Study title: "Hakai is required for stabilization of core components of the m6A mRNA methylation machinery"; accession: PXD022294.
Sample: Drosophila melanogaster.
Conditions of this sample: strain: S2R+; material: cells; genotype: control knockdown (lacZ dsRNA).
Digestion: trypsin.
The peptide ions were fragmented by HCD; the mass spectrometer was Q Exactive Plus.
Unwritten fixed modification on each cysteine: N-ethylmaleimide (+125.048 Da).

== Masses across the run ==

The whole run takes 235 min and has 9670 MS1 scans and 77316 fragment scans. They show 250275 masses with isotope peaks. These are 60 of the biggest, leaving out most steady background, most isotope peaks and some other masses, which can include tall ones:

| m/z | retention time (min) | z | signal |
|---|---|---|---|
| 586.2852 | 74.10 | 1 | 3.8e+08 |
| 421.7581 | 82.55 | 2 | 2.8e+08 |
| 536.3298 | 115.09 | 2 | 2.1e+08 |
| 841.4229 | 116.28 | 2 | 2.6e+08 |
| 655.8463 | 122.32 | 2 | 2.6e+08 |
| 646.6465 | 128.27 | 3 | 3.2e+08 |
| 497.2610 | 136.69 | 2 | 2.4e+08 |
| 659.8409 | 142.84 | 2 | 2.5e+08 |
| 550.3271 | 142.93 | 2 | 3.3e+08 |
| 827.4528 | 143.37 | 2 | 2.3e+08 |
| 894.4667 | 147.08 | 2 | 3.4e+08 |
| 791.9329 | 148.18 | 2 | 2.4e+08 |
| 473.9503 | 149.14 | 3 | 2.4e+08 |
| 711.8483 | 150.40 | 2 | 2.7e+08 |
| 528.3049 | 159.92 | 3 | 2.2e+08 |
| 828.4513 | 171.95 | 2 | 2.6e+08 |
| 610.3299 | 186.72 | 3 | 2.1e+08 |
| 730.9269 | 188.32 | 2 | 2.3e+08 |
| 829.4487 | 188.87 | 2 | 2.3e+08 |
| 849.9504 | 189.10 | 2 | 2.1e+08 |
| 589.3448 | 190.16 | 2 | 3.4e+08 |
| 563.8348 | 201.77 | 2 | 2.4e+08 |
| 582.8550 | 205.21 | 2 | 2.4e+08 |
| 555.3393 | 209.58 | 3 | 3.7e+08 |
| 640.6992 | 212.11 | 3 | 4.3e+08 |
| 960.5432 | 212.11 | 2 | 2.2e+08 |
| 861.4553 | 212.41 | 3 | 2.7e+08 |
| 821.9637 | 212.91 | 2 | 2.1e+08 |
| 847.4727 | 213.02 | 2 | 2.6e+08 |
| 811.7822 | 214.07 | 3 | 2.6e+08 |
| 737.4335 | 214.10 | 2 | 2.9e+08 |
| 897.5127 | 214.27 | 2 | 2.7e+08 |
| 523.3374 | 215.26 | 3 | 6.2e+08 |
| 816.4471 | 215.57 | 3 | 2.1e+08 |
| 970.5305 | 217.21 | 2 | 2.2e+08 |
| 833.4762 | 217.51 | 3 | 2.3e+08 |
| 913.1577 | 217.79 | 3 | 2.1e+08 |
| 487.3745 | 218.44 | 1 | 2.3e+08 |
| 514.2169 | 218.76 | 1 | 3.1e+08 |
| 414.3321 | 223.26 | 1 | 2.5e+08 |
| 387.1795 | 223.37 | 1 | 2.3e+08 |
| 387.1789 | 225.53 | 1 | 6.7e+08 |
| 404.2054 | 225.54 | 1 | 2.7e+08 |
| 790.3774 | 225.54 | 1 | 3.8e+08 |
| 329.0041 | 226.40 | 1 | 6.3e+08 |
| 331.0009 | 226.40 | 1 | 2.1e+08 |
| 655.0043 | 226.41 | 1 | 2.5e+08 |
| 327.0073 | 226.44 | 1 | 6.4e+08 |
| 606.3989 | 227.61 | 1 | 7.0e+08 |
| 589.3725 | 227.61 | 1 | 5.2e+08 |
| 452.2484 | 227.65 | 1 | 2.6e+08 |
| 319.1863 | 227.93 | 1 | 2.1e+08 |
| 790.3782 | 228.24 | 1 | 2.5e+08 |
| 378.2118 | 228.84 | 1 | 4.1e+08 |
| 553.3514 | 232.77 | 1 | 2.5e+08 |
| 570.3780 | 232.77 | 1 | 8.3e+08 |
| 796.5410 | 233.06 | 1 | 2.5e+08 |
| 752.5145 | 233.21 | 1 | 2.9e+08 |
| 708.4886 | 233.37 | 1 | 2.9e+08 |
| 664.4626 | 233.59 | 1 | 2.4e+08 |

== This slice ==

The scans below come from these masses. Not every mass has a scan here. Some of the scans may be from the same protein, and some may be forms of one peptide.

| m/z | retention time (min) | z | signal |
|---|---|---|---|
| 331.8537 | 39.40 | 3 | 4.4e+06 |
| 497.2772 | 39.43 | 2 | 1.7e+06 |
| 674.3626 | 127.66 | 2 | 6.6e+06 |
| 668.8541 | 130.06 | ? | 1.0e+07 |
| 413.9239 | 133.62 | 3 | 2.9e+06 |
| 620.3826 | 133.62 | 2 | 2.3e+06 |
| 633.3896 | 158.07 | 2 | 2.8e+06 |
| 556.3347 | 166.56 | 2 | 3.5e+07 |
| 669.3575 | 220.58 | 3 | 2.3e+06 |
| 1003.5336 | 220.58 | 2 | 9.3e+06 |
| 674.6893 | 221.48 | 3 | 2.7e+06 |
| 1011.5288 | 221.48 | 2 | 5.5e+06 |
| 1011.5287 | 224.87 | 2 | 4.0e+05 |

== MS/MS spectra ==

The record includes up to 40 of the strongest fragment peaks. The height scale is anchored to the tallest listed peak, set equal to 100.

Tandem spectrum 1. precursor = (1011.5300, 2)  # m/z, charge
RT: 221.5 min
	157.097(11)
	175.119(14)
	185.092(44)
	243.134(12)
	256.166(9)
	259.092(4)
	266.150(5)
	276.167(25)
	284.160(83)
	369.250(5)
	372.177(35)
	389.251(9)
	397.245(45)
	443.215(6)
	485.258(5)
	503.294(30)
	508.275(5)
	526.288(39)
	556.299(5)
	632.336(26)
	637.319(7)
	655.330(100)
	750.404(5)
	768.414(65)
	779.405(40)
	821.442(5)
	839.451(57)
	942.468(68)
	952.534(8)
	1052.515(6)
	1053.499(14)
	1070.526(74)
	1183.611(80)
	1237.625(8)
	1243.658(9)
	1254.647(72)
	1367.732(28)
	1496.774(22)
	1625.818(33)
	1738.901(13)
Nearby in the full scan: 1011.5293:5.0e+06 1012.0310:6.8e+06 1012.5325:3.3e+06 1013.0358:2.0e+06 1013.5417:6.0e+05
Rank 1: (+42.01)-AAVIEELALQYFENLTR
Assignment confidence: probable
From: N(Alpha)-acetyltransferase 15/16, isoform A (Naa15-16, Q9VWI2)
Fragment matches: 655.330 b_6 | 284.160 b_3 | 1183.611 y_9 | 1070.526 y_8 | 1254.647 y_10 | 942.468 y_7 | 768.414 b_7 | 839.451 b_8 | 397.245 b_4 | 185.092 b_2 | 779.405 y_6 | 526.288 b_5 | 372.177 int(IEE) | 1625.818 y_13 | 503.294 y_4 | 1367.732 y_11 | 632.336 y_5 | 276.167 y_2 | 1496.774 y_12 | 175.119 y_1 | 1053.499 y_8-NH3 | 1738.901 y_14 | 243.134 int(IE) | 157.097 a_2 | 1243.658 b_11 | 389.251 y_3 | 256.166 a_3 | 952.534 b_9 | 1237.625 y_10-NH3 | 637.319 b_6-H2O | 1052.515 y_8-H2O | 443.215 int(EELA) | 369.250 a_4 | 821.442 b_8-H2O | 750.404 b_7-H2O | 266.150 b_3-H2O | 508.275 b_5-H2O | 485.258 int(IEEL) | 259.092 int(EE)

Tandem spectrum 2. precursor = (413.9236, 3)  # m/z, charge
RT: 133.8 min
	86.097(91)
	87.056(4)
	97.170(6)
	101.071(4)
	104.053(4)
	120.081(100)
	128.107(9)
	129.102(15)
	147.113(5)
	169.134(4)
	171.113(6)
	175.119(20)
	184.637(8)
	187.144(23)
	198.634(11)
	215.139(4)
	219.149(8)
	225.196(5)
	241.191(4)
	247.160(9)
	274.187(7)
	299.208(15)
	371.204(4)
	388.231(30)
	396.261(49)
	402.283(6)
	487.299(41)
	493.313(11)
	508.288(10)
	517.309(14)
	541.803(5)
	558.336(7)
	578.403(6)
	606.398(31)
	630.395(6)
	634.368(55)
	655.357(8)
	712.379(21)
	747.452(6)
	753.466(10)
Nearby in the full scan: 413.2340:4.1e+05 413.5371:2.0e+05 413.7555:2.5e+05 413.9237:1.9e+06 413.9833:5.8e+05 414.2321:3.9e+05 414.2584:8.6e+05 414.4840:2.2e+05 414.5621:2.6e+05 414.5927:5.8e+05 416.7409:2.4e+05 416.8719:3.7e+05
Rank 1: KGIPPLFVNVR
Assignment confidence: secure
From: N(Alpha)-acetyltransferase 15/16, isoform A (Naa15-16, Q9VWI2)
Fragment matches: 120.081 imm F | 86.097 imm L/I | 634.368 y_5 | 396.261 b_4 | 487.299 y_4 | 606.398 b_6 | 388.231 y_3 | 175.119 y_1 | 299.208 b_3 | 198.634 b_4++ | 493.313 b_5 | 753.466 b_7 | 247.160 b_5++ | 274.187 y_2 | 747.452 y_6 | 171.113 int(GI) | 578.403 a_6 | 371.204 y_3-NH3 | 87.056 imm N

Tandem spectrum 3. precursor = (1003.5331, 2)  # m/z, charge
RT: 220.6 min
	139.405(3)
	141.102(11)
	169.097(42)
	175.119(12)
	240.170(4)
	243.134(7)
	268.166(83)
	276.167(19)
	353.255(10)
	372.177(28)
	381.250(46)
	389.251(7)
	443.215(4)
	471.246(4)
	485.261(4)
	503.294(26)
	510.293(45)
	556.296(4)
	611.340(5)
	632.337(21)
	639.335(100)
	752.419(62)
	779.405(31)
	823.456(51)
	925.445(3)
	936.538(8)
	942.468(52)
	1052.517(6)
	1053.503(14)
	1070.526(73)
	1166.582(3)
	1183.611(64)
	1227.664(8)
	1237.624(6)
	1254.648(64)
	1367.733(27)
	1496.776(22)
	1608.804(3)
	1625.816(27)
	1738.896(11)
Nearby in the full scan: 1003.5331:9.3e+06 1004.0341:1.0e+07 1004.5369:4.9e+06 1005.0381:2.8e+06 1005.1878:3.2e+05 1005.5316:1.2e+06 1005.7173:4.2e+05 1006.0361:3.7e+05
Compared with scan 1, the neutral mass is about 15.99 Da lighter. The peaks in common include scan 1's y_7, y_8, y_9, y_10, y_11, y_12, y_13 and y_14. Moved by the same mass: that scan's b_2 to 169.097, b_3 to 268.166, b_4 to 381.250, b_5 to 510.293, b_6 to 639.335.
Rank 1: (+26.02)-AAVIEELALQYFENLTR
Assignment confidence: probable
From: N(Alpha)-acetyltransferase 15/16, isoform A (Naa15-16, Q9VWI2)
Fragment matches: 639.335 b_6 | 268.166 b_3 | 1070.526 y_8 | 1254.648 y_10 | 1183.611 y_9 | 752.419 b_7 | 942.468 y_7 | 823.456 b_8 | 381.250 b_4 | 510.293 b_5 | 169.097 b_2 | 779.405 y_6 | 372.177 int(IEE) | 1625.816 y_13 | 1367.733 y_11 | 503.294 y_4 | 1496.776 y_12 | 632.337 y_5 | 276.167 y_2 | 1053.503 y_8-NH3 | 175.119 y_1 | 1738.896 y_14 | 141.102 a_2 | 353.255 a_4 | 1227.664 b_11 | 936.538 b_9 | 389.251 y_3 | 243.134 int(IE) | 1052.517 y_8-H2O | 1237.624 y_10-NH3 | 611.340 a_6 | 485.261 int(IEEL) | 240.170 a_3 | 443.215 int(EELA) | 471.246 int(VIEE) | 1166.582 y_9-NH3 | 925.445 y_7-NH3 | 1608.804 y_13-NH3

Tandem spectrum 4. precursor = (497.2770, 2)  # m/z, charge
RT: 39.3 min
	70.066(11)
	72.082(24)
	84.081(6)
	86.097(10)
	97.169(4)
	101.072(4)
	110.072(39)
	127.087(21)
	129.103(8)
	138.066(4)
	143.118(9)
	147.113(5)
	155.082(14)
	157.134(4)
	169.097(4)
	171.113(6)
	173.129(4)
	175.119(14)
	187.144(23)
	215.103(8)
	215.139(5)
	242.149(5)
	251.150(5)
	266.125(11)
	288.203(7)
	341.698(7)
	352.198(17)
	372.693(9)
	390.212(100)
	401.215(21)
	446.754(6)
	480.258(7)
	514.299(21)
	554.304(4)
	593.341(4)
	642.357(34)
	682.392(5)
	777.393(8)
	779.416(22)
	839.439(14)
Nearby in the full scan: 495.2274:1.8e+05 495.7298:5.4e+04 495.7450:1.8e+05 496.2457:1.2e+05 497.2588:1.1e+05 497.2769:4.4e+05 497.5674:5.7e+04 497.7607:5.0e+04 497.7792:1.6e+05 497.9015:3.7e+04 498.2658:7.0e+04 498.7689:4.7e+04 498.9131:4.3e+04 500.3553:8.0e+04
Rank 1: TLHQIPER
Assignment confidence: secure
From: N(Alpha)-acetyltransferase 15/16, isoform A (Naa15-16, Q9VWI2)
Fragment matches: 390.212 y_6++ | 110.072 imm H | 642.357 y_5 | 187.144 a_2 | 779.416 y_6 | 401.215 y_3 | 514.299 y_4 | 352.198 b_3 | 175.119 y_1 | 70.066 imm P | 266.125 int(HQ) | 86.097 imm L/I | 480.258 b_4 | 446.754 y_7++ | 215.139 b_2 | 251.150 int(LH) | 242.149 int(QI) | 593.341 b_5 | 101.072 imm Q

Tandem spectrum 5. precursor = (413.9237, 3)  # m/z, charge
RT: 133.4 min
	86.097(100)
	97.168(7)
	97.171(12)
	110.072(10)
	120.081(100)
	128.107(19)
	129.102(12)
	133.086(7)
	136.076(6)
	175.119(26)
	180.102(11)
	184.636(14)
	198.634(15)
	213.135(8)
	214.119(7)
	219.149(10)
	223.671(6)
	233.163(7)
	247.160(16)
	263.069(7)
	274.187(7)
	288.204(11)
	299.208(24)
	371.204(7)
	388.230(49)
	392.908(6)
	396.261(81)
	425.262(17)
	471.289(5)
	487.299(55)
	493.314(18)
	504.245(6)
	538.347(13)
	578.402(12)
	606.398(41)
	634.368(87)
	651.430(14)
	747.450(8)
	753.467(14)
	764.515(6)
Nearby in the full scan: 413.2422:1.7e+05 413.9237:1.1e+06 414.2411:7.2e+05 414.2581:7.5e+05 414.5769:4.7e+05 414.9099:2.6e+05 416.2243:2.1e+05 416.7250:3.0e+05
Same precursor as scan 2 and at about the same time. Recurring here: that scan's b_6, b_7, y_1, y_2, y_3, y_4, y_5 and y_6.
Rank 1: KGIPPLFVNVR
Assignment confidence: secure
From: N(Alpha)-acetyltransferase 15/16, isoform A (Naa15-16, Q9VWI2)
Fragment matches: 86.097 imm L/I | 120.081 imm F | 634.368 y_5 | 396.261 b_4 | 487.299 y_4 | 388.230 y_3 | 606.398 b_6 | 175.119 y_1 | 299.208 b_3 | 493.314 b_5 | 247.160 b_5++ | 198.634 b_4++ | 753.467 b_7 | 578.402 a_6 | 747.450 y_6 | 214.119 int(VN) | 274.187 y_2 | 371.204 y_3-NH3
Another precursor seems to contribute: IM(+15.99)DTLLIHLR (3+), giving 288.204 y_2 | 425.262 y_3 | 538.347 y_4 | 651.430 y_5 | 764.515 y_6

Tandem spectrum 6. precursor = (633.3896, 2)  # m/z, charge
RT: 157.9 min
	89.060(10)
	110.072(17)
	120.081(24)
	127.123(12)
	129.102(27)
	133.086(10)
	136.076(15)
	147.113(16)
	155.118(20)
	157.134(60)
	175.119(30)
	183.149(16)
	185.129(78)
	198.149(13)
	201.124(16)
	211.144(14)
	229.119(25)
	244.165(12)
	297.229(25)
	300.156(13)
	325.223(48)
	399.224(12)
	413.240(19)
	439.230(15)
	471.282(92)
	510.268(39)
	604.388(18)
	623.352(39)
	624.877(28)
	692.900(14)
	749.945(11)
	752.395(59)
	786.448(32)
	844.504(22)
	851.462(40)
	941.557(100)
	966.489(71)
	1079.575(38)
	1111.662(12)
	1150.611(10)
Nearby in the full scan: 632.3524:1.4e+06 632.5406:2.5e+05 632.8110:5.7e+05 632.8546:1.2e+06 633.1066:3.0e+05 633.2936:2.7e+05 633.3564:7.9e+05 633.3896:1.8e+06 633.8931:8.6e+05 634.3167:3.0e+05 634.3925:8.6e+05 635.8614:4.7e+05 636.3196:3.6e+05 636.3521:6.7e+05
Rank 1: (+26.02)-KGIPPLFVNVR
Assignment confidence: outside chance
From: N(Alpha)-acetyltransferase 15/16, isoform A (Naa15-16, Q9VWI2), if the peptide is right
Fragment matches: 941.557 y_8 | 471.282 y_8++ | 325.223 b_3 | 175.119 y_1 | 624.877 parent-NH3++ | 297.229 a_3 | 120.081 imm F | 844.504 y_7 | 155.118 b_1 | 127.123 a_1 | 1111.662 y_10

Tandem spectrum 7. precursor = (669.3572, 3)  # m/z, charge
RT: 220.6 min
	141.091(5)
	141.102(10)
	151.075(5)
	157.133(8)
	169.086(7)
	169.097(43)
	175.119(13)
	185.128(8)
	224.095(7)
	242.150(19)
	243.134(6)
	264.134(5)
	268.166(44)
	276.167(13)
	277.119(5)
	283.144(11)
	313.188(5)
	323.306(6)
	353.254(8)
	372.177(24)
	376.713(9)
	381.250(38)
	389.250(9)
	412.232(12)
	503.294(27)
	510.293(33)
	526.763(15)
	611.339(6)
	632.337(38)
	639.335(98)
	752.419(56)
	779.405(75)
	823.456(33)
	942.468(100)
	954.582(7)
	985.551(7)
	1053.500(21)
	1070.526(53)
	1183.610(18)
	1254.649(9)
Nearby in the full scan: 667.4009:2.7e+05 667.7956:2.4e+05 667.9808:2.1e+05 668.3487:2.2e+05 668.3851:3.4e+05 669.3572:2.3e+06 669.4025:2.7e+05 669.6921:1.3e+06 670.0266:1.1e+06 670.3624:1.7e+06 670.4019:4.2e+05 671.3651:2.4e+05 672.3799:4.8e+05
Same neutral mass as scan 3, at another charge and at about the same time. The peaks in common include scan 3's y_3, y_4, y_5, y_6, y_7, y_8, y_9 and y_10.
Rank 1: (+26.02)-AAVIEELALQYFENLTR
Assignment confidence: probable
From: N(Alpha)-acetyltransferase 15/16, isoform A (Naa15-16, Q9VWI2)
Fragment matches: 942.468 y_7 | 639.335 b_6 | 779.405 y_6 | 752.419 b_7 | 1070.526 y_8 | 268.166 b_3 | 169.097 b_2 | 632.337 y_5 | 381.250 b_4 | 823.456 b_8 | 510.293 b_5 | 503.294 y_4 | 372.177 int(IEE) | 1053.500 y_8-NH3 | 242.150 int(LQ) | 1183.610 y_9 | 526.763 y_8-H2O++ | 175.119 y_1 | 276.167 y_2 | 141.102 a_2 | 1254.649 y_10 | 389.250 y_3 | 353.254 a_4 | 157.133 int(LA-CO) | 185.128 int(LA) | 611.339 a_6 | 243.134 int(IE) | 277.119 int(FE) | 313.188 int(ALQ)

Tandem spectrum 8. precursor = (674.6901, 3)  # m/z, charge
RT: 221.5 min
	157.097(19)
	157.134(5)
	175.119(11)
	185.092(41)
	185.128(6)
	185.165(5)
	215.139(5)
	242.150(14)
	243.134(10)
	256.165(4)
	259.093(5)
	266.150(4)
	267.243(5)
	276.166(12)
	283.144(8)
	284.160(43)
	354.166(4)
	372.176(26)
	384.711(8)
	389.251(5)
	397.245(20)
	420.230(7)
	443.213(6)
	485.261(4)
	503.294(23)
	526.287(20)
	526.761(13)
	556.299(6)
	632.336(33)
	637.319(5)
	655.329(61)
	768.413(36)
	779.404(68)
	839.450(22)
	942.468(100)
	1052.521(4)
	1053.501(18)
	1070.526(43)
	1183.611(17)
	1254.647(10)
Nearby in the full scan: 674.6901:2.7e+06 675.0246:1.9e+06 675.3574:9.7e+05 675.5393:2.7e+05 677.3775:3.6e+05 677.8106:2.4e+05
The same neutral mass as scan 1, at another charge and at about the same time. Recurring here: scan 1's y_3, y_4, y_5, y_6, y_7, y_8, y_9 and y_10.
Rank 1: (+42.01)-AAVIEELALQYFENLTR
Assignment confidence: probable
From: N(Alpha)-acetyltransferase 15/16, isoform A (Naa15-16, Q9VWI2)
Fragment matches: 942.468 y_7 | 779.404 y_6 | 655.329 b_6 | 1070.526 y_8 | 284.160 b_3 | 185.092 b_2 | 768.413 b_7 | 632.336 y_5 | 372.176 int(IEE) | 503.294 y_4 | 839.450 b_8 | 397.245 b_4 | 526.287 b_5 | 157.097 a_2 | 1053.501 y_8-NH3 | 1183.611 y_9 | 242.150 int(LQ) | 526.761 y_8-H2O++ | 276.166 y_2 | 175.119 y_1 | 243.134 int(IE) | 1254.647 y_10 | 443.213 int(EELA) | 185.128 int(LA) | 157.134 int(LA-CO) | 215.139 int(LT) | 389.251 y_3 | 259.093 int(EE) | 637.319 b_6-H2O | 1052.521 y_8-H2O | 256.165 a_3 | 354.166 int(IEE-H2O) | 485.261 int(IEEL) | 266.150 b_3-H2O

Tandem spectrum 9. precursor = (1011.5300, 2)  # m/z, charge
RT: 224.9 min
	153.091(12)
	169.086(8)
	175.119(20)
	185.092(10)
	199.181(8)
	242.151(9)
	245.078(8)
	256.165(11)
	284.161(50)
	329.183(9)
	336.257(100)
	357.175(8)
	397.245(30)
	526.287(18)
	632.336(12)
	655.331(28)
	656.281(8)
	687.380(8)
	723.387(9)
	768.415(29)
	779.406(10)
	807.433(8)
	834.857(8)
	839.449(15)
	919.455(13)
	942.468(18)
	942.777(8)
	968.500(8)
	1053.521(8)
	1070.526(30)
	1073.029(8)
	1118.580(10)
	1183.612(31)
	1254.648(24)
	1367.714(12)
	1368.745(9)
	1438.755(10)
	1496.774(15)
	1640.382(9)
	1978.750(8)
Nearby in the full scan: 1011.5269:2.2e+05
Same precursor as scan 1, but 3 min later. Shared peaks include that scan's y_1, y_5, y_6, y_7, y_8, y_9, y_10 and y_12.
Rank 1: (+42.01)-AAVIEELALQYFENLTR
Assignment confidence: probable
From: N(Alpha)-acetyltransferase 15/16, isoform A (Naa15-16, Q9VWI2)
Fragment matches: 284.161 b_3 | 1183.612 y_9 | 1070.526 y_8 | 397.245 b_4 | 768.415 b_7 | 655.331 b_6 | 1254.648 y_10 | 175.119 y_1 | 942.468 y_7 | 526.287 b_5 | 1496.774 y_12 | 839.449 b_8 | 632.336 y_5 | 256.165 a_3 | 185.092 b_2 | 779.406 y_6 | 329.183 int(NLT) | 242.151 int(LQ) | 357.175 int(ENL)

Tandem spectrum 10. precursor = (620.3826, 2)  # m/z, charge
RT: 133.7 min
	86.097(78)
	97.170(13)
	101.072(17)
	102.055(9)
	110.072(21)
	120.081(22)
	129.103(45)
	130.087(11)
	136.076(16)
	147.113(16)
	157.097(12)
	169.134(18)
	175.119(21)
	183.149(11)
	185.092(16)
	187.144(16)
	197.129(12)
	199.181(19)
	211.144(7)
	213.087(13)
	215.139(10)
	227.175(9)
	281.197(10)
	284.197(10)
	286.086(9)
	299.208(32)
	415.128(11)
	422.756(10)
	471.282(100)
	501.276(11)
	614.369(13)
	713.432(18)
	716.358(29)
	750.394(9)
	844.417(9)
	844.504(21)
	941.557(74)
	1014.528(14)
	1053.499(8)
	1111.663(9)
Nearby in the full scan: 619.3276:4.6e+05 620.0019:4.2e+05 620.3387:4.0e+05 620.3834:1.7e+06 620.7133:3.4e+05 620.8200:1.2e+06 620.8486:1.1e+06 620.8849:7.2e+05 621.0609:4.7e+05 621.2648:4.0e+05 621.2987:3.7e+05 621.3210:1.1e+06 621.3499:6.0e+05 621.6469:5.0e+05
Rank 1: KGIPPLFVNVR
Assignment confidence: probable
From: N(Alpha)-acetyltransferase 15/16, isoform A (Naa15-16, Q9VWI2)
Fragment matches: 471.282 y_8++ | 86.097 imm L/I | 941.557 y_8 | 299.208 b_3 | 120.081 imm F | 175.119 y_1 | 844.504 y_7 | 183.149 int(IP-CO) | 281.197 b_3-H2O | 422.756 y_7++ | 1111.663 y_10 | 211.144 int(IP)

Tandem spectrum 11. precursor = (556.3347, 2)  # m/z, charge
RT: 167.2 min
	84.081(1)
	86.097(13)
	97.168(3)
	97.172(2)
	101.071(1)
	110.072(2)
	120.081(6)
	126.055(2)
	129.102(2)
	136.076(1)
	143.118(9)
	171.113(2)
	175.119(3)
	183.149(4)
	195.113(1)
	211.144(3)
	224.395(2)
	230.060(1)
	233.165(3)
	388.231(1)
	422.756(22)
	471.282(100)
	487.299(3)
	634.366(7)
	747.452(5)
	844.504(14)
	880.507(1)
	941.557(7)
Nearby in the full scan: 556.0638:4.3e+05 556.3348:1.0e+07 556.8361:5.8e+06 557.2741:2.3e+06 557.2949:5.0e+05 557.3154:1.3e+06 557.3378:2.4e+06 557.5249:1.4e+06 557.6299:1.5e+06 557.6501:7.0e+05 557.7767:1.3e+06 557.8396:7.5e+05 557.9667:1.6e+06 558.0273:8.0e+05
Compared with scan 2, the neutral mass is about 128.09 Da lighter. Shared peaks include scan 2's y_1, y_3, y_4, y_5 and y_6. Shifted by that mass: that scan's b_3 to 171.113 (b_2 here).
Rank 1: GIPPLFVNVR
Assignment confidence: secure
From: N(Alpha)-acetyltransferase 15/16, isoform A (Naa15-16, Q9VWI2)
Fragment matches: 471.282 y_8++ | 422.756 y_7++ | 844.504 y_7 | 86.097 imm L/I | 143.118 a_2 | 634.366 y_5 | 941.557 y_8 | 120.081 imm F | 747.452 y_6 | 183.149 int(IP-CO) | 211.144 int(IP) | 487.299 y_4 | 175.119 y_1 | 171.113 b_2 | 195.113 int(PP) | 388.231 y_3

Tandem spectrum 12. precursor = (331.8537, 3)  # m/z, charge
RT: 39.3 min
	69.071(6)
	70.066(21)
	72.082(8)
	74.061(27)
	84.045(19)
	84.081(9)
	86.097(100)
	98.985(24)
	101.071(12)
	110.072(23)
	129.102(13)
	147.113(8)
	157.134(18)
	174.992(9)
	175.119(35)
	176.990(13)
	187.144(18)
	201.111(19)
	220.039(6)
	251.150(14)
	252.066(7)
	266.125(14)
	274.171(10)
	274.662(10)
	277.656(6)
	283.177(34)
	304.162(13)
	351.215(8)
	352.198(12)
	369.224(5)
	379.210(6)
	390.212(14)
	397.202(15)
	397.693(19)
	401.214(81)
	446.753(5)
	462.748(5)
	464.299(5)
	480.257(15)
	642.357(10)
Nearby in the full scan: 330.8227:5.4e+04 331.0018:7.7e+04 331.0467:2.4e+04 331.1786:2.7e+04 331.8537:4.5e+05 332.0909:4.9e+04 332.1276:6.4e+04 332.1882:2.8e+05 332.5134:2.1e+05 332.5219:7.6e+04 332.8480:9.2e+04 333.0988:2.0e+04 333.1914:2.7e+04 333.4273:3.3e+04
The same neutral mass as scan 4, at another charge and at about the same time. The peaks in common include that scan's b_3, b_4, y_1, y_3, y_5, y_6++ and y_7++.
Rank 1: TLHQIPER
Assignment confidence: secure
From: N(Alpha)-acetyltransferase 15/16, isoform A (Naa15-16, Q9VWI2)
Fragment matches: 86.097 imm L/I | 401.214 y_3 | 175.119 y_1 | 74.061 a_1 | 110.072 imm H | 70.066 imm P | 201.111 y_3++ | 84.045 imm E-H2O | 187.144 a_2 | 480.257 b_4 | 266.125 int(HQ) | 390.212 y_6++ | 251.150 int(LH) | 304.162 y_2 | 352.198 b_3 | 101.071 imm Q | 642.357 y_5 | 379.210 int(LHQ) | 446.753 y_7++

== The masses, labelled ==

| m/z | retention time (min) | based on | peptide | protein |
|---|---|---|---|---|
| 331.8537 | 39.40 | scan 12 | TLHQIPER | Naa15-16 |
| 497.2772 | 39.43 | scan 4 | TLHQIPER | Naa15-16 |
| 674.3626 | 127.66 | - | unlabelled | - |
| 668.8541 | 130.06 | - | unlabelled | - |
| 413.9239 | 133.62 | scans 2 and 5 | KGIPPLFVNVR | Naa15-16 |
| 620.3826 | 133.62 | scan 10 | KGIPPLFVNVR | Naa15-16 |
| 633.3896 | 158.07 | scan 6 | (+26.02)-KGIPPLFVNVR (only a guess) | Naa15-16, if the peptide is right |
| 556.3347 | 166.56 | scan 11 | GIPPLFVNVR | Naa15-16 |
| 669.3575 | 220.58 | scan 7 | (+26.02)-AAVIEELALQYFENLTR | Naa15-16 |
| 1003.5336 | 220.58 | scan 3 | (+26.02)-AAVIEELALQYFENLTR | Naa15-16 |
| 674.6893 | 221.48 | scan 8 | (+42.01)-AAVIEELALQYFENLTR | Naa15-16 |
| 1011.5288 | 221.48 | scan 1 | (+42.01)-AAVIEELALQYFENLTR | Naa15-16 |
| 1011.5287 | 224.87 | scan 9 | (+42.01)-AAVIEELALQYFENLTR | Naa15-16 |

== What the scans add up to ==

- Scans 1, 2, 3, 4, 5, 7, 8, 9, 10, 11 and 12: 4 peptides of N(Alpha)-acetyltransferase 15/16, isoform A (Naa15-16, Q9VWI2). These scans cover residues 320-355 of its 890 residues. Scan 6 may belong here too.